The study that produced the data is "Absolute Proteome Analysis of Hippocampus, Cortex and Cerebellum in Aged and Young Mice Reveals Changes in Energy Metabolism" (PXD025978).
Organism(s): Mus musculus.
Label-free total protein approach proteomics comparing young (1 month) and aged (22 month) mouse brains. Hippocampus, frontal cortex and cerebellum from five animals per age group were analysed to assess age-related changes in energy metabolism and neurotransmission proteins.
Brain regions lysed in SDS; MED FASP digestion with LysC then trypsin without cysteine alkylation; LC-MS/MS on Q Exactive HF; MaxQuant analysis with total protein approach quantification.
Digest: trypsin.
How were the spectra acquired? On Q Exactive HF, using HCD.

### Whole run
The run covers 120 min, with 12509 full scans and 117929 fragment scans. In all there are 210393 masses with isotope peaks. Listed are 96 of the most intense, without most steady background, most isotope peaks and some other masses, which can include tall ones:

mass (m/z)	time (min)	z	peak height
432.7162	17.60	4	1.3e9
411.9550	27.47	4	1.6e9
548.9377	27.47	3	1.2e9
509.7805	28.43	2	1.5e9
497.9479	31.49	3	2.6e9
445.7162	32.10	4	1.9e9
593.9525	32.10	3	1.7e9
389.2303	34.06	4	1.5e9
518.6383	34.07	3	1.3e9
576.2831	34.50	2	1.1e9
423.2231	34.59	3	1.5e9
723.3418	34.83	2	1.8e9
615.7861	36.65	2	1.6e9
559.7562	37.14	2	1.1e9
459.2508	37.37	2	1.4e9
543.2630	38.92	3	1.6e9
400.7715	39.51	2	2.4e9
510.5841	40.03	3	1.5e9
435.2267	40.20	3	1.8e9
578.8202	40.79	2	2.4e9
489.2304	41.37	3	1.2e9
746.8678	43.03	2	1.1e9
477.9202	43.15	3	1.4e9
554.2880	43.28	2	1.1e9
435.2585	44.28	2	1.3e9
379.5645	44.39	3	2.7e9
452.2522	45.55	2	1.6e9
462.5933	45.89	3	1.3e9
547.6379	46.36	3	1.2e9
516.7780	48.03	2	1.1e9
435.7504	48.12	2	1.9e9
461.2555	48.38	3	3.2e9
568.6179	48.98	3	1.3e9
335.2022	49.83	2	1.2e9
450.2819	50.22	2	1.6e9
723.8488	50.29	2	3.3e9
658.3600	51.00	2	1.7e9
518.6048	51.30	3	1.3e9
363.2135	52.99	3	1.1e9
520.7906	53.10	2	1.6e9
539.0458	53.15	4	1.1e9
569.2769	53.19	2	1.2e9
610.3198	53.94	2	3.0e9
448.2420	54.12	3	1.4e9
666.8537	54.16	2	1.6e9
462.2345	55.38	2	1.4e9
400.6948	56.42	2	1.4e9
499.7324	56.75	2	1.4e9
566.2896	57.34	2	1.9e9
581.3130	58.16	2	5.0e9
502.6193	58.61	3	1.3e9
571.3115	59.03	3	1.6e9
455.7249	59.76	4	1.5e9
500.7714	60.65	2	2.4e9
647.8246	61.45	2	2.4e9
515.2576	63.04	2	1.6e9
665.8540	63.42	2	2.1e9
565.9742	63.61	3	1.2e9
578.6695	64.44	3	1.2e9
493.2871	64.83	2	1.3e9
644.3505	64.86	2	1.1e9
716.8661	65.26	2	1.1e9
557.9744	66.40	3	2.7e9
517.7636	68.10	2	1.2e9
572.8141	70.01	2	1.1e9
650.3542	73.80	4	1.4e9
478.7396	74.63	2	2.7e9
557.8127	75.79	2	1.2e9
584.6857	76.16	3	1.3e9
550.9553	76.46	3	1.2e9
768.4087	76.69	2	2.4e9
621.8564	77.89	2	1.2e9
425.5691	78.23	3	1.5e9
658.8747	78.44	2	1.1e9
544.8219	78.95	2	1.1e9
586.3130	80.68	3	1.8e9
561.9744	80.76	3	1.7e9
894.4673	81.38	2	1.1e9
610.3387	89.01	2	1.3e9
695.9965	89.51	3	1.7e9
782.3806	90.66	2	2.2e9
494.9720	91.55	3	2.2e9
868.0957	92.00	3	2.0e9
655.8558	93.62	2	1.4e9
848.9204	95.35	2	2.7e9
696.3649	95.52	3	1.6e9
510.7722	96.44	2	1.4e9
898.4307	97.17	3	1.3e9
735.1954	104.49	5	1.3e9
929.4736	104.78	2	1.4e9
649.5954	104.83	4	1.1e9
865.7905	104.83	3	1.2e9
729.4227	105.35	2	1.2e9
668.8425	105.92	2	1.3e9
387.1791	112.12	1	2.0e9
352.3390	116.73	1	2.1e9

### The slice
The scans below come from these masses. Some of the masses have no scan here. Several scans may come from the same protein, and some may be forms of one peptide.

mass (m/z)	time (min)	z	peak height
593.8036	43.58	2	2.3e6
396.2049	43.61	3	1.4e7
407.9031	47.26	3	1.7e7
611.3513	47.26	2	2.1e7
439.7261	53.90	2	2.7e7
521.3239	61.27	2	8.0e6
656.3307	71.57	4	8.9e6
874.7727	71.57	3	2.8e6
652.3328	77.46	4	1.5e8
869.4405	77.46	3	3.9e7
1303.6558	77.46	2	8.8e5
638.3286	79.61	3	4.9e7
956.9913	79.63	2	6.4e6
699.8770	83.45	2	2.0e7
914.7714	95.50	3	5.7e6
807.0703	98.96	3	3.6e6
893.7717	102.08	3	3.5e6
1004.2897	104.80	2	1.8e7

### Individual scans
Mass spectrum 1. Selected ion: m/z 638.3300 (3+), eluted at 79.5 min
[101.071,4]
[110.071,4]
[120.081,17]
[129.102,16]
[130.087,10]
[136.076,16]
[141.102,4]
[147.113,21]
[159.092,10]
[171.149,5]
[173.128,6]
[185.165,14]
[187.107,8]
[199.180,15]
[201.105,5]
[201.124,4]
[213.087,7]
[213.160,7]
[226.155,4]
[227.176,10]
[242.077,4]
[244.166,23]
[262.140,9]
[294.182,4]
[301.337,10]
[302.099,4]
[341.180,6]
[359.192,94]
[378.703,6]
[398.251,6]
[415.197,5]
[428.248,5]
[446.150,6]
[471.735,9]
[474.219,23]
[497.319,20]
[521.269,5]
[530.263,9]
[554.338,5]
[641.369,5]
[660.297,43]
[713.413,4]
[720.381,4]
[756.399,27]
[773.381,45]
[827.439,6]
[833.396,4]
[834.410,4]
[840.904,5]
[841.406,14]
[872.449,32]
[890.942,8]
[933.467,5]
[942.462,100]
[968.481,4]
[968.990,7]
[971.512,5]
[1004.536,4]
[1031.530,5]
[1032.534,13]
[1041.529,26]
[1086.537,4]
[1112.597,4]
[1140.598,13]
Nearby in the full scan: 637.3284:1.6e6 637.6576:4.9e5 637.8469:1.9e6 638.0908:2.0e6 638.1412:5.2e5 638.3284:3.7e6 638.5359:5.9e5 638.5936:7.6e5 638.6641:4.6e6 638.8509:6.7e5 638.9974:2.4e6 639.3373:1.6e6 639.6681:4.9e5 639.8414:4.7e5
Explained peaks: 147.11: y(1) +K, 262.14: y(2) +D, 359.19: y(3) +P, 474.22: y(4) +D, 660.30: y(5) +W, 773.38: y(6) +I, 872.45: y(7) +V, 971.51: y(8) +V, 1086.54: y(9) +D, 398.25: b(4), 497.32: b(5) +V, 554.34: b(6) +G, 641.37: b(7) +S, 756.40: b(8) +D, 378.70: b(8)++, 827.44: b(9) +A, 942.46: b(10) +D, 471.74: b(10)++, 1041.53: b(11) +V, 521.27: b(11)++, 1140.60: b(12) +V, 720.38: b(14)++ +IW, 129.10: y(1)-H2O, 130.09: y(1)-NH3, 341.18: y(3)-H2O, 1112.60: a(12), 185.17: internal VI-CO, 213.09: internal DP, 213.16: internal VI, 302.10: internal DAD, 415.20: internal IWD, 159.09: immonium W
Peptide: GRIAVGSDADVVIWDPDK
Certainty: 0.99
From: Dihydropyrimidinase-related protein 1 (Crmp1, P97427)

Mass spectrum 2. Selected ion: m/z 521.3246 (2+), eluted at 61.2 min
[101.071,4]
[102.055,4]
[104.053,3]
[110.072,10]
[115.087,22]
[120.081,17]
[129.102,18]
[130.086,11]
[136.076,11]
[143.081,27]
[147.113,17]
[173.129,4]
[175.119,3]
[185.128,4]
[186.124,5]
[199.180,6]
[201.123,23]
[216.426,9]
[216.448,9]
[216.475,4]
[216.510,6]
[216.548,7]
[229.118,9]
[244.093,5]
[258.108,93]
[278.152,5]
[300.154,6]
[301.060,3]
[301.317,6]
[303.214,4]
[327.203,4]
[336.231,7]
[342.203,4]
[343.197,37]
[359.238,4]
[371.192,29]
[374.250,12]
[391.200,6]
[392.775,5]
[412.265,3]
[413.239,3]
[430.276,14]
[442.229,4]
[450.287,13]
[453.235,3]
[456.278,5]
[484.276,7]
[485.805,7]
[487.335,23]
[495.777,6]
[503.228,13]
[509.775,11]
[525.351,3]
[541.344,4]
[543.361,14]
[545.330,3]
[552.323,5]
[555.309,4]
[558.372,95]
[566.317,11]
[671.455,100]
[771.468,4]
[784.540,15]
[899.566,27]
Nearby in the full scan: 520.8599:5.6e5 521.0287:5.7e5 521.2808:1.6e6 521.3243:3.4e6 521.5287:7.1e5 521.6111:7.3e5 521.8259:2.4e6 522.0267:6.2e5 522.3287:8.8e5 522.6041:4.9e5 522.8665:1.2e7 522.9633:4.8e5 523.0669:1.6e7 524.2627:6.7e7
Explained peaks: 147.11: y(1) +K, 303.21: y(2) +R, 374.25: y(3) +A, 487.34: y(4) +L, 558.37: y(5) +A, 671.46: y(6) +I, 336.23: y(6)++, 784.54: y(7) +I, 392.78: y(7)++, 899.57: y(8) +D, 450.29: y(8)++, 485.81: y(9)++ +A, 143.08: b(2) +AA, 258.11: b(3) +D, 371.19: b(4) +I, 484.28: b(5) +I, 555.31: b(6) +A, 129.10: y(1)-H2O, 130.09: y(1)-NH3, 541.34: y(5)-NH3, 115.09: a(2), 343.20: a(4), 456.28: a(5), 185.13: internal IA, 201.12: internal DI-CO, 229.12: internal DI, 300.15: internal ADI, 342.20: internal DII, 412.27: internal ALAR, 413.24: internal ADII
Peptide: AADIIALARK
Certainty: 0.99
From: Dihydropyrimidinase-related protein 1 (Crmp1, P97427)

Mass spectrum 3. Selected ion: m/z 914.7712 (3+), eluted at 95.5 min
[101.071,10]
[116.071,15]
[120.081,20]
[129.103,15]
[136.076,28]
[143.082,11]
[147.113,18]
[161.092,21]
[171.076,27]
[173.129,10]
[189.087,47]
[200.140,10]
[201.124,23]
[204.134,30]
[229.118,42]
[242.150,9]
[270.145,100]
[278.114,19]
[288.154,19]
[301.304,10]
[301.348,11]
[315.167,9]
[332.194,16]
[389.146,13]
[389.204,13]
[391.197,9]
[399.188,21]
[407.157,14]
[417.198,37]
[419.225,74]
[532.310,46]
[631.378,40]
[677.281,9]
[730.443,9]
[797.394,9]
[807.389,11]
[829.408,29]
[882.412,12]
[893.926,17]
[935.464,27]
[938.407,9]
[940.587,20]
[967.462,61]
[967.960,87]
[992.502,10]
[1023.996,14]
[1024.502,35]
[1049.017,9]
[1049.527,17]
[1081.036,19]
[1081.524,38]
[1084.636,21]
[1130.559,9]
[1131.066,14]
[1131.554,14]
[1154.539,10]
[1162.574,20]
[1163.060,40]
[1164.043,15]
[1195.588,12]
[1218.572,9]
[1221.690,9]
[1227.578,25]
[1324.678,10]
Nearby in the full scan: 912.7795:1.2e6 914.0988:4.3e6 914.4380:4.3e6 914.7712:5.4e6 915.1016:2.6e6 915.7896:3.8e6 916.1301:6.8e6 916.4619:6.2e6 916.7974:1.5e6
Explained peaks: 147.11: y(1) +K, 204.13: y(2) +G, 332.19: y(3) +Q, 419.23: y(4) +S, 532.31: y(5) +I, 631.38: y(6) +V, 730.44: y(7) +V, 940.59: y(9) +PL, 1084.64: y(11) +GS, 1221.69: y(12) +H, 829.41: y(16)++, 893.93: y(17)++ +E, 967.46: y(18)++ +F, 1024.00: y(19)++ +I, 189.09: b(2) +ST, 288.15: b(3) +V, 417.20: b(4) +E, 807.39: b(7) +YNI, 129.10: y(1)-H2O, 315.17: y(3)-NH3, 935.46: y(18)-CH4SO++, 1218.57: y(22)-NH3++, 171.08: b(2)-H2O, 270.15: b(3)-H2O, 399.19: b(4)-H2O, 677.28: b(6)-NH3, 161.09: a(2), 389.20: a(4), 173.13: internal TV-CO, 201.12: internal TV, 229.12: internal VE, 278.11: internal YN, 389.15: internal EYN-H2O, 391.20: internal YNI, 407.16: internal EYN, 101.07: immonium Q, 120.08: immonium F, 136.08: immonium Y, 967.96: y(18)++ iso1, 1024.50: y(19)++ iso1
Peptide: STVEYNIFEGM[Oxidation]ECHGSPLVVISQGK selected as M+2
Certainty: 0.95
From: Dihydropyrimidinase-related protein 1 (Crmp1, P97427)

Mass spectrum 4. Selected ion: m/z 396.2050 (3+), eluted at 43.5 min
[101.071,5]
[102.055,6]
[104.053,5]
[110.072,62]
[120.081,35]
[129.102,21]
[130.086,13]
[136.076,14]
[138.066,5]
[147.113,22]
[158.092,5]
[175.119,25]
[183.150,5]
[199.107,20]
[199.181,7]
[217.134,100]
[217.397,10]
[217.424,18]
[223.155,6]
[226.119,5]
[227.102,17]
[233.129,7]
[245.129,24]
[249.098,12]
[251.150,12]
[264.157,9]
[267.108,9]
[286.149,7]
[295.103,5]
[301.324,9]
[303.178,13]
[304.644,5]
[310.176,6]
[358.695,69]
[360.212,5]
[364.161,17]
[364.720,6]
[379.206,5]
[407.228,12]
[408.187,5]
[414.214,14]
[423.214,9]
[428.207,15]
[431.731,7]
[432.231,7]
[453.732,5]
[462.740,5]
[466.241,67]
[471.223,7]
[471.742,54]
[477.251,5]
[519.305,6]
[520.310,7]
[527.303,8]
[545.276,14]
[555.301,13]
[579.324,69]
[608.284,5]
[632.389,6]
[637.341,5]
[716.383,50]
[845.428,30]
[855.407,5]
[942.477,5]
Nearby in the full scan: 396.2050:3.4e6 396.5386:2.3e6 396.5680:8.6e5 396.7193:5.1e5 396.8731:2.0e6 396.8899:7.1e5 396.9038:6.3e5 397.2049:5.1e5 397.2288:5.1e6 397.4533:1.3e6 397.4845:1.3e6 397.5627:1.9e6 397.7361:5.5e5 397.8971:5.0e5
Explained peaks: 175.12: y(1) +R, 303.18: y(2) +Q, 466.24: y(3) +Y, 579.32: y(4) +L, 716.38: y(5) +H, 358.70: y(5)++, 845.43: y(6) +E, 423.21: y(6)++, 942.48: y(7) +P, 471.74: y(7)++, 545.28: y(8)++ +F, 245.13: b(2) +PF, 471.22: b(4) +PE, 608.28: b(5) +H, 304.64: b(5)++, 158.09: y(1)-NH3, 286.15: y(2)-NH3, 414.21: y(6)-H2O++, 462.74: y(7)-H2O++, 217.13: a(2), 199.11: internal PE-CO, 223.16: internal HL-CO, 227.10: internal PE, 249.10: internal EH-H2O, 251.15: internal HL, 267.11: internal EH, 364.16: internal PEH, 101.07: immonium Q, 102.06: immonium E, 110.07: immonium H, 120.08: immonium F, 136.08: immonium Y
Peptide: PFPEHLYQR
Certainty: 0.99
From: Dihydropyrimidinase-related protein 1 (Crmp1, P97427)

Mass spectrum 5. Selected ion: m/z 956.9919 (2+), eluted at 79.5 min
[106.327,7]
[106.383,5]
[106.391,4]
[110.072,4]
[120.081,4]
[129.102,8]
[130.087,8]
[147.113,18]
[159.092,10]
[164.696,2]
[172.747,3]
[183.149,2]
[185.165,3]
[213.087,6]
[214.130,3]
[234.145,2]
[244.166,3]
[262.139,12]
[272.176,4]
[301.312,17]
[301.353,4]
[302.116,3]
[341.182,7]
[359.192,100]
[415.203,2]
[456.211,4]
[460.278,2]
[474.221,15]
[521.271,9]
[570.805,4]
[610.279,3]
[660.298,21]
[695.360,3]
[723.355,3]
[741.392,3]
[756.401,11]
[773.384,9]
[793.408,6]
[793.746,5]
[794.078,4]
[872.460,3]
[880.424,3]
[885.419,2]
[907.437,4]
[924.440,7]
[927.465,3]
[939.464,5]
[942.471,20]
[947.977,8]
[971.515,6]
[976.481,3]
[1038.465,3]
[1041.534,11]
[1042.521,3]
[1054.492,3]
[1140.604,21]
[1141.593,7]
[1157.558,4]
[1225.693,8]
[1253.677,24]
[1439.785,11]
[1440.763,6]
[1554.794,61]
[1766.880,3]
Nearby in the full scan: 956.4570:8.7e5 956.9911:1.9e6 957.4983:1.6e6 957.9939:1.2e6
Same neutral mass as scan 1, in a different charge state and at about the same time. Recurring here: scan 1's y(1), y(2), y(3), y(4), y(5), y(6), y(7) and y(8).
Explained peaks: 147.11: y(1) +K, 262.14: y(2) +D, 359.19: y(3) +P, 474.22: y(4) +D, 660.30: y(5) +W, 773.38: y(6) +I, 872.46: y(7) +V, 971.52: y(8) +V, 214.13: b(2) +GR, 756.40: b(8), 942.47: b(10) +AD, 1041.53: b(11) +V, 521.27: b(11)++, 1140.60: b(12) +V, 570.81: b(12)++, 1253.68: b(13) +I, 1439.79: b(14) +W, 1554.79: b(15) +D, 1766.88: b(17) +PD, 129.10: y(1)-H2O, 130.09: y(1)-NH3, 341.18: y(3)-H2O, 456.21: y(4)-H2O, 924.44: b(10)-H2O, 1225.69: a(13), 947.98: p-H2O++, 213.09: internal DP, 302.12: internal WD, 159.09: immonium W
Peptide: GRIAVGSDADVVIWDPDK
Certainty: 0.99
From: Dihydropyrimidinase-related protein 1 (Crmp1, P97427)

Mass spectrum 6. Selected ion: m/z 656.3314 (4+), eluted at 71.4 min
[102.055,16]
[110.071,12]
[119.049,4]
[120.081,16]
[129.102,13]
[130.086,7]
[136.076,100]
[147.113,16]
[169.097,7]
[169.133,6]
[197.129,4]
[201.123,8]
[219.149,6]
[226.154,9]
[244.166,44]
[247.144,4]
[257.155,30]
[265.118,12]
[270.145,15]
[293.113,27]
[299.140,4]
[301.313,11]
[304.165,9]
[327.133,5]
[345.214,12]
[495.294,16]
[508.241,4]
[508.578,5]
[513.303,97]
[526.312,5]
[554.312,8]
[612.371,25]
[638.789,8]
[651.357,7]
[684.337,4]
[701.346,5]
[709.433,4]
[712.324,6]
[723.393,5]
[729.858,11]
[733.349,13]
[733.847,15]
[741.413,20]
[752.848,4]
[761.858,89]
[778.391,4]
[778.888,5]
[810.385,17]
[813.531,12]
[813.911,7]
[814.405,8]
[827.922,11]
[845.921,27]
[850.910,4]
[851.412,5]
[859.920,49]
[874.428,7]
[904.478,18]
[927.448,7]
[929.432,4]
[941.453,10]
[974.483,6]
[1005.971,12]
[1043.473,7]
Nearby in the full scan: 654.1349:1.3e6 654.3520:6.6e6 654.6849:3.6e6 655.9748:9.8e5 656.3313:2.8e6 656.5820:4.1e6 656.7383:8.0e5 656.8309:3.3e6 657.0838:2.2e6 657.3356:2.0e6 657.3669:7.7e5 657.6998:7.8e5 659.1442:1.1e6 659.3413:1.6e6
Explained peaks: 147.11: y(1) +K, 244.17: y(2) +P, 345.21: y(3) +T, 513.30: y(5) +PA, 257.16: y(5)++, 612.37: y(6) +V, 741.41: y(7) +E, 904.48: y(8) +Y, 247.14: b(2) +VF, 304.17: b(3) +G, 554.31: b(5) +LH, 733.35: b(13)++, 761.86: b(14)++ +G, 508.24: b(14)+++, 810.39: b(15)++ +P, 859.92: b(16)++ +V, 941.45: b(17)++ +Y, 1005.97: b(18)++ +E, 129.10: y(1)-H2O, 130.09: y(1)-NH3, 226.15: y(2)-H2O, 495.29: y(5)-H2O, 752.85: b(14)-H2O++, 850.91: b(16)-H2O++, 851.41: b(16)-NH3++, 219.15: a(2), 526.31: a(5), 169.10: internal PA, 169.13: internal PV-CO, 197.13: internal PV, 265.12: internal YE-CO, 270.15: internal PAT, 293.11: internal YE, 102.06: immonium E, 110.07: immonium H, 120.08: immonium F, 136.08: immonium Y, 508.58: b(14)+++ iso1, 733.85: b(13)++ iso1
Peptide: VFGLHSVSRGM[Oxidation]YDGPVYEVPATPK
Certainty: 0.99
From: Dihydropyrimidinase-related protein 1 (Crmp1, P97427)
Probable second peptide in the scan: SLERAEAGDNLGALVRGLK [z=3] - 201.12: b(2), 813.53: y(8), 814.41: b(8), 929.43: b(9), 1043.47: b(10)

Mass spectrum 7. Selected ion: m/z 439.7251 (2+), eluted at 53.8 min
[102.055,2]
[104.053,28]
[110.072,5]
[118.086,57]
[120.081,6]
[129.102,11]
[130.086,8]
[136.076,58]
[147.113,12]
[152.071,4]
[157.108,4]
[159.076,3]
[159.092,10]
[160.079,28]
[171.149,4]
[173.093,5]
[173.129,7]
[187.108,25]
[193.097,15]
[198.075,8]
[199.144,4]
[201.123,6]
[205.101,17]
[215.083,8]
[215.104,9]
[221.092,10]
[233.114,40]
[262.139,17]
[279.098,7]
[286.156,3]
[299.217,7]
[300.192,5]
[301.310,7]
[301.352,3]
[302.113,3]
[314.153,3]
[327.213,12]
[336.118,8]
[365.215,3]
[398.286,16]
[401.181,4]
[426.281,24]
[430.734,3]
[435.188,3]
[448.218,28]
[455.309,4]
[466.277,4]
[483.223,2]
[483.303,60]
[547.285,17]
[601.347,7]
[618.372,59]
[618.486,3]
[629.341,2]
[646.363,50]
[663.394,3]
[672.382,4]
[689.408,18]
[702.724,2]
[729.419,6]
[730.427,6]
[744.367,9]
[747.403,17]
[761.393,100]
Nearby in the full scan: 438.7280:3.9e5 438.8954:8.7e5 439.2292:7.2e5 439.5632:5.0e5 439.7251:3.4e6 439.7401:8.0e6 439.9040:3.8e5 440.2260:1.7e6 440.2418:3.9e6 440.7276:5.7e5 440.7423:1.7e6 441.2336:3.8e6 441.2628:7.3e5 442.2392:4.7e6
Explained peaks: 147.11: y(1) +K, 262.14: y(2) +D, 448.22: y(3) +W, 547.29: y(4) +V, 747.40: y(6) +TV, 129.10: y(1)-H2O, 130.09: y(1)-NH3, 215.08: b(2)-H2O, 314.15: b(3)-H2O, 205.10: a(2), 300.19: internal TVV, 401.18: internal VWD, 104.05: immonium M, 159.09: immonium W
Peptide: MTVVWDK
Certainty: 0.99
From: Dihydropyrimidinase-related protein 1 (Crmp1, P97427)
Probable second peptide in the scan: RGIVGYDV [z=2] - 118.09: y(1), 233.11: y(2), 327.21: b(3), 426.28: b(4), 483.30: b(5), 646.36: b(6), 761.39: b(7)

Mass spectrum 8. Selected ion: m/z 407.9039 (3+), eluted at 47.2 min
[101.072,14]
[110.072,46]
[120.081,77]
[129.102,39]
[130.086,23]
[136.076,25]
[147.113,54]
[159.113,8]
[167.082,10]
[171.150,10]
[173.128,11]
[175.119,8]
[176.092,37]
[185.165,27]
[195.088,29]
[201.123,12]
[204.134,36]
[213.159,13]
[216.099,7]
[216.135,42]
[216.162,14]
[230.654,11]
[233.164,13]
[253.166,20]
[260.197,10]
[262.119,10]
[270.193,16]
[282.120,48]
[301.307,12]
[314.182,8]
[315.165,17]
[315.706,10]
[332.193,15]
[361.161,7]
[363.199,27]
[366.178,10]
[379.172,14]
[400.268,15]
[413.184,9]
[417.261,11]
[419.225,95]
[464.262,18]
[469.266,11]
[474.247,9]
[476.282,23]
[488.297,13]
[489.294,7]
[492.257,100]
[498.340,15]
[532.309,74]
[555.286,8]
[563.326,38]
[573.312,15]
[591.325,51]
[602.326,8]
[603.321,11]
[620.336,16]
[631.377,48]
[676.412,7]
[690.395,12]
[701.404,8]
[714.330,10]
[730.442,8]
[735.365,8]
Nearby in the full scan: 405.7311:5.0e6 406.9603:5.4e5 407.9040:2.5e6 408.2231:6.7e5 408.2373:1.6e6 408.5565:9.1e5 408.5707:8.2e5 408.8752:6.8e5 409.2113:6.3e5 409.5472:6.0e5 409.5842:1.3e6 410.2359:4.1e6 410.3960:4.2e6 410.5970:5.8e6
Explained peaks: 147.11: y(1) +K, 204.13: y(2) +G, 332.19: y(3) +Q, 419.23: y(4) +S, 532.31: y(5) +I, 631.38: y(6) +V, 730.44: y(7) +V, 195.09: b(2) +HG, 282.12: b(3) +S, 379.17: b(4) +P, 492.26: b(5) +L, 591.33: b(6) +V, 690.40: b(7) +V, 129.10: y(1)-H2O, 130.09: y(1)-NH3, 314.18: y(3)-H2O, 315.17: y(3)-NH3, 361.16: b(4)-H2O, 474.25: b(5)-H2O, 573.31: b(6)-H2O, 464.26: a(5), 563.33: a(6), 173.13: internal IS-CO, 185.17: internal LV-CO, 201.12: internal IS, 213.16: internal LV, 216.10: internal SQ, 101.07: immonium Q, 110.07: immonium H
Peptide: HGSPLVVISQGK
Certainty: 0.99
From: Dihydropyrimidinase-related protein 1 (Crmp1, P97427)

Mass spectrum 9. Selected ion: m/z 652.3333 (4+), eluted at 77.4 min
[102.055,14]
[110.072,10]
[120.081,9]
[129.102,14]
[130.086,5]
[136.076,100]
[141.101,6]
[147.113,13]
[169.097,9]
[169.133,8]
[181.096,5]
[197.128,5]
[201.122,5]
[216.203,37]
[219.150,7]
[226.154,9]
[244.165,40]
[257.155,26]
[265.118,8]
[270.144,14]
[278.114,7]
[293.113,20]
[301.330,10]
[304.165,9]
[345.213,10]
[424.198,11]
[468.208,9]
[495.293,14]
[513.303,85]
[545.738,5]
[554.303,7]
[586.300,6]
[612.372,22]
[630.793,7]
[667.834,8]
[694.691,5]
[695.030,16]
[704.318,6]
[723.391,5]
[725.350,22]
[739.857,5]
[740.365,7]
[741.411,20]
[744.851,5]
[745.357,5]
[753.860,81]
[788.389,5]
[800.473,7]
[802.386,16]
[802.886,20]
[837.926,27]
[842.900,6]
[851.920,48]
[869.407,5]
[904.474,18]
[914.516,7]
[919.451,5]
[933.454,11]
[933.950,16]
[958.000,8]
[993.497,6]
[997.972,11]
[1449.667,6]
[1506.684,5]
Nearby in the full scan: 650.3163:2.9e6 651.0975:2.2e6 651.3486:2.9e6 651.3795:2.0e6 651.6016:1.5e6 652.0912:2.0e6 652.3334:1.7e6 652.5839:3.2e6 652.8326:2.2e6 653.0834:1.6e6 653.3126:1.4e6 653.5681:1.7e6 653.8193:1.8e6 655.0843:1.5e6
Compared with scan 6, the neutral mass is about 15.99 Da lighter. The peaks in common include scan 6's y(1), y(2), y(3), y(5), y(5)++, y(6), y(7) and y(8). Moved by the same mass, divided by the ion's charge: scan 6's b(13)++ to 725.35, b(14)++ to 753.86, b(15)++ to 802.39, b(16)++ to 851.92, b(17)++ to 933.45.
Explained peaks: 147.11: y(1) +K, 244.17: y(2) +P, 345.21: y(3) +T, 513.30: y(5) +PA, 257.16: y(5)++, 612.37: y(6) +V, 741.41: y(7) +E, 904.47: y(8) +Y, 933.95: y(17)++, 304.17: b(3) +VFG, 554.30: b(5) +LH, 586.30: b(11)++, 667.83: b(12)++ +Y, 725.35: b(13)++ +D, 753.86: b(14)++ +G, 802.39: b(15)++ +P, 851.92: b(16)++ +V, 933.45: b(17)++ +Y, 997.97: b(18)++ +E, 788.39: b(22)+++, 129.10: y(1)-H2O, 130.09: y(1)-NH3, 226.15: y(2)-H2O, 495.29: y(5)-H2O, 744.85: b(14)-H2O++, 219.15: a(2), 141.10: internal PA-CO, 169.10: internal PA, 169.13: internal PV-CO, 197.13: internal PV, 265.12: internal YE-CO, 270.14: internal PAT, 293.11: internal YE, 102.06: immonium E, 110.07: immonium H, 120.08: immonium F, 136.08: immonium Y, 745.36: b(14)-H2O++ iso1, 802.89: b(15)++ iso1
Peptide: VFGLHSVSRGMYDGPVYEVPATPK
Certainty: 0.99
From: Dihydropyrimidinase-related protein 1 (Crmp1, P97427)

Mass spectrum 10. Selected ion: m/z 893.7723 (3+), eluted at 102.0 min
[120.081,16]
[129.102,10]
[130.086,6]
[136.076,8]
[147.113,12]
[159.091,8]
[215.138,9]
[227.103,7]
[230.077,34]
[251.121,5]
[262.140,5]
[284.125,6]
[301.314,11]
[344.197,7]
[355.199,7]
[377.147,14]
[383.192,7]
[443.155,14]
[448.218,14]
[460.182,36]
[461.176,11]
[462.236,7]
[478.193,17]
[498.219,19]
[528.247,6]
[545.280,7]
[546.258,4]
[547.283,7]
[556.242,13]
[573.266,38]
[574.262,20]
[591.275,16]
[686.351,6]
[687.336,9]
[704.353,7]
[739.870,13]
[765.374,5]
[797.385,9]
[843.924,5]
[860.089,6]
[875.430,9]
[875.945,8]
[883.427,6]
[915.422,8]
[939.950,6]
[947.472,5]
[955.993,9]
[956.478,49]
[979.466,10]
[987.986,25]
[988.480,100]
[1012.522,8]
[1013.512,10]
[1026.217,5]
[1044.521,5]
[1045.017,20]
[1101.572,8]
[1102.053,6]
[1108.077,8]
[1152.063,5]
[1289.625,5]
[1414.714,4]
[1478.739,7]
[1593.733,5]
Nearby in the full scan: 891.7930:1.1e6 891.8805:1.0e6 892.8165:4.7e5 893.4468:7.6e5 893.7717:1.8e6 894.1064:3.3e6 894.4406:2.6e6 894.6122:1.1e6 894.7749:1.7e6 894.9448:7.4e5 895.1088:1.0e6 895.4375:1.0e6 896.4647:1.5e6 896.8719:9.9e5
Against scan 7, the neutral mass is about 1800.86 Da heavier. Recurring here: that scan's y(1), y(2), y(3) and y(4).
Explained peaks: 147.11: y(1) +K, 262.14: y(2) +D, 448.22: y(3) +W, 547.28: y(4) +V, 1478.74: y(12), 739.87: y(12)++, 1593.73: y(13) +N[Deamidated], 797.39: y(13)++, 875.43: y(15)++ +GV, 939.95: y(16)++ +E, 988.48: y(17)++ +P, 1045.02: y(18)++ +I, 1101.57: y(19)++ +L, 230.08: b(2) +DN, 377.15: b(3) +F, 478.19: b(4) +T, 591.28: b(5) +L, 704.35: b(6) +I, 129.10: y(1)-H2O, 130.09: y(1)-NH3, 956.48: y(17)-CH4SO++, 979.47: y(17)-H2O++, 460.18: b(4)-H2O, 573.27: b(5)-H2O, 686.35: b(6)-H2O, 687.34: b(6)-NH3, 215.14: internal TL, 227.10: internal PE, 284.13: internal PEG, 383.19: internal PEGV, 498.22: internal PEGVN[Deamidated], 120.08: immonium F, 159.09: immonium W
Peptide: DNFTLIPEGVN[Deamidated]GIEERM[Oxidation]TVVWDK
Certainty: 0.98
From: Dihydropyrimidinase-related protein 1 (Crmp1, P97427)

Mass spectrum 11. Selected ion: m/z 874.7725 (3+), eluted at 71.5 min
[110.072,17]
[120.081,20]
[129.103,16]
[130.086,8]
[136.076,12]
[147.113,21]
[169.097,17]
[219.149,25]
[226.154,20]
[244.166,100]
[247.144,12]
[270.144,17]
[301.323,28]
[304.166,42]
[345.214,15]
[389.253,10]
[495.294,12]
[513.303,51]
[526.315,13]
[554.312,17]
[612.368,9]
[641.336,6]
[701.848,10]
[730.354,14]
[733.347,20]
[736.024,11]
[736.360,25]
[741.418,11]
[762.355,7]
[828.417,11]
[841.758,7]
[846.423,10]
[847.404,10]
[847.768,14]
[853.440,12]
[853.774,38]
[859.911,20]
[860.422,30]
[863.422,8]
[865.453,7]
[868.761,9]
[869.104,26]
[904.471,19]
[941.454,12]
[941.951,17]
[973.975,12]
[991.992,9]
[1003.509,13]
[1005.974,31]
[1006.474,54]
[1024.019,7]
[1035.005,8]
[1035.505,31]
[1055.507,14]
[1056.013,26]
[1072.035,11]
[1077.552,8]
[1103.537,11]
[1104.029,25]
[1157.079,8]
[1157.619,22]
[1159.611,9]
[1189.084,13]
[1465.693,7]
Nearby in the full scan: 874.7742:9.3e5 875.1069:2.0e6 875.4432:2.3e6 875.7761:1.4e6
Same neutral mass as scan 6, at another charge and at about the same time. Shared peaks include scan 6's b(18)++, y(1), y(2), y(3), y(5), y(6), y(7) and y(8).
Explained peaks: 147.11: y(1) +K, 244.17: y(2) +P, 345.21: y(3) +T, 513.30: y(5) +PA, 612.37: y(6) +V, 741.42: y(7) +E, 904.47: y(8) +Y, 1157.62: y(11) +GPV, 941.95: y(17)++, 1035.01: y(19)++ +SV, 1103.54: y(20)++ +H, 247.14: b(2) +VF, 304.17: b(3) +G, 554.31: b(5) +LH, 641.34: b(6) +S, 1465.69: b(13), 733.35: b(13)++, 859.91: b(16)++ +GPV, 941.45: b(17)++ +Y, 1005.97: b(18)++ +E, 1055.51: b(19)++ +V, 1104.03: b(20)++ +P, 129.10: y(1)-H2O, 130.09: y(1)-NH3, 226.15: y(2)-H2O, 495.29: y(5)-H2O, 219.15: a(2), 526.32: a(5), 853.44: p-CH4SO+++, 868.76: p-H2O+++, 869.10: p-NH3+++, 169.10: internal PA, 270.14: internal PAT, 110.07: immonium H, 120.08: immonium F, 136.08: immonium Y, 1006.47: b(18)++ iso1, 1056.01: b(19)++ iso1
Peptide: VFGLHSVSRGM[Oxidation]YDGPVYEVPATPK
Certainty: 0.99
From: Dihydropyrimidinase-related protein 1 (Crmp1, P97427)

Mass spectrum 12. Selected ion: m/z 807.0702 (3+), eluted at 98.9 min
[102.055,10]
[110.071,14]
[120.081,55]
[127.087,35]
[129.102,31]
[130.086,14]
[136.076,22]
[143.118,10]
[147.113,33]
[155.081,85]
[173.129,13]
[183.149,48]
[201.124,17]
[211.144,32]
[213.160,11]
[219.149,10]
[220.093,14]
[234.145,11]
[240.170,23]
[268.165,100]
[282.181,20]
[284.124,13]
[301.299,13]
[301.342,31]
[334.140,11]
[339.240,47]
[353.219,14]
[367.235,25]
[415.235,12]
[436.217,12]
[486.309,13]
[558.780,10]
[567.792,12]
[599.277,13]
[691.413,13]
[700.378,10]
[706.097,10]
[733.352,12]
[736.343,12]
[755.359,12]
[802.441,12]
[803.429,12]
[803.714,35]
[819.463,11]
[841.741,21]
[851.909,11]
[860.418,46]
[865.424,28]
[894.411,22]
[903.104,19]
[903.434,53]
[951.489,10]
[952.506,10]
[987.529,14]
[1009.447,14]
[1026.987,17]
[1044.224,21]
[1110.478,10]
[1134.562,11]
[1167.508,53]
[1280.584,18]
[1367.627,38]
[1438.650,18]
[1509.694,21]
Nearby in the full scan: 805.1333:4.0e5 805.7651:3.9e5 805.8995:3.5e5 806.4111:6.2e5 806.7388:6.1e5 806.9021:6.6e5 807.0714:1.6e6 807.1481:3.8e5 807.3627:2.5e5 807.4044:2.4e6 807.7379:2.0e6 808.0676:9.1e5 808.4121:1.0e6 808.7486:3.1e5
Explained peaks: 147.11: y(1) +K, 234.15: y(2) +S, 436.22: y(3) +W[Oxidation], 599.28: y(4) +Y, 736.34: y(5) +H, 894.41: y(7) +GT, 1009.45: y(8) +D, 1110.48: y(9) +T, 1167.51: y(10) +G, 1280.58: y(11) +L, 1367.63: y(12) +S, 1438.65: y(13) +A, 1509.69: y(14) +A, 755.36: y(14)++, 860.42: y(16)++ +PI, 1026.99: y(19)++ +FGE, 155.08: b(2) +GP, 268.17: b(3) +L, 367.24: b(4) +V, 129.10: y(1)-H2O, 130.09: y(1)-NH3, 851.91: y(16)-NH3++, 127.09: a(2), 240.17: a(3), 339.24: a(4), 173.13: internal SL-CO, 183.15: internal PL-CO, 201.12: internal SL, 211.14: internal PL, 213.16: internal LV, 282.18: internal PIA, 284.12: internal GEP, 334.14: internal FGE, 353.22: internal PIAA, 102.06: immonium E, 110.07: immonium H, 120.08: immonium F, 136.08: immonium Y
Peptide: GPLVFGEPIAASLGTDGTHYW[Oxidation]SK
Certainty: 0.90
From: Dihydropyrimidinase-related protein 1 (Crmp1, P97427)

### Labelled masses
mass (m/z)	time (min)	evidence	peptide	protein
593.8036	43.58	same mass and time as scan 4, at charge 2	PFPEHLYQR	Crmp1
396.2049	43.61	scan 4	PFPEHLYQR	Crmp1
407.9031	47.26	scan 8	HGSPLVVISQGK	Crmp1
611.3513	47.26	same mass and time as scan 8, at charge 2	HGSPLVVISQGK	Crmp1
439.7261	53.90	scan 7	MTVVWDK	Crmp1
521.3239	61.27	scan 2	AADIIALARK	Crmp1
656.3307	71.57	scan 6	VFGLHSVSRGM[Oxidation]YDGPVYEVPATPK	Crmp1
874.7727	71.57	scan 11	VFGLHSVSRGM[Oxidation]YDGPVYEVPATPK	Crmp1
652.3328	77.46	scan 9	VFGLHSVSRGMYDGPVYEVPATPK	Crmp1
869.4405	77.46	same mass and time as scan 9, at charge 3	VFGLHSVSRGMYDGPVYEVPATPK	Crmp1
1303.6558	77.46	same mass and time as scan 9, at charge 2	VFGLHSVSRGMYDGPVYEVPATPK	Crmp1
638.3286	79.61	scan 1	GRIAVGSDADVVIWDPDK	Crmp1
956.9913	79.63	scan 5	GRIAVGSDADVVIWDPDK	Crmp1
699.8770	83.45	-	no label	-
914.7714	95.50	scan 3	STVEYNIFEGM[Oxidation]ECHGSPLVVISQGK selected as M+2	Crmp1
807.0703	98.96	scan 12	GPLVFGEPIAASLGTDGTHYW[Oxidation]SK	Crmp1
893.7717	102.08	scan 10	DNFTLIPEGVN[Deamidated]GIEERM[Oxidation]TVVWDK	Crmp1
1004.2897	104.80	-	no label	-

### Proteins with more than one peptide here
- Scans 1, 2, 3, 4, 5, 6, 7, 8, 9, 10, 11 and 12: 9 peptides of Dihydropyrimidinase-related protein 1 (Crmp1, P97427). These scans cover residues 260-269, 271-293, 346-368, 399-416, 427-451, 473-481 and 488-511 of its 572 residues.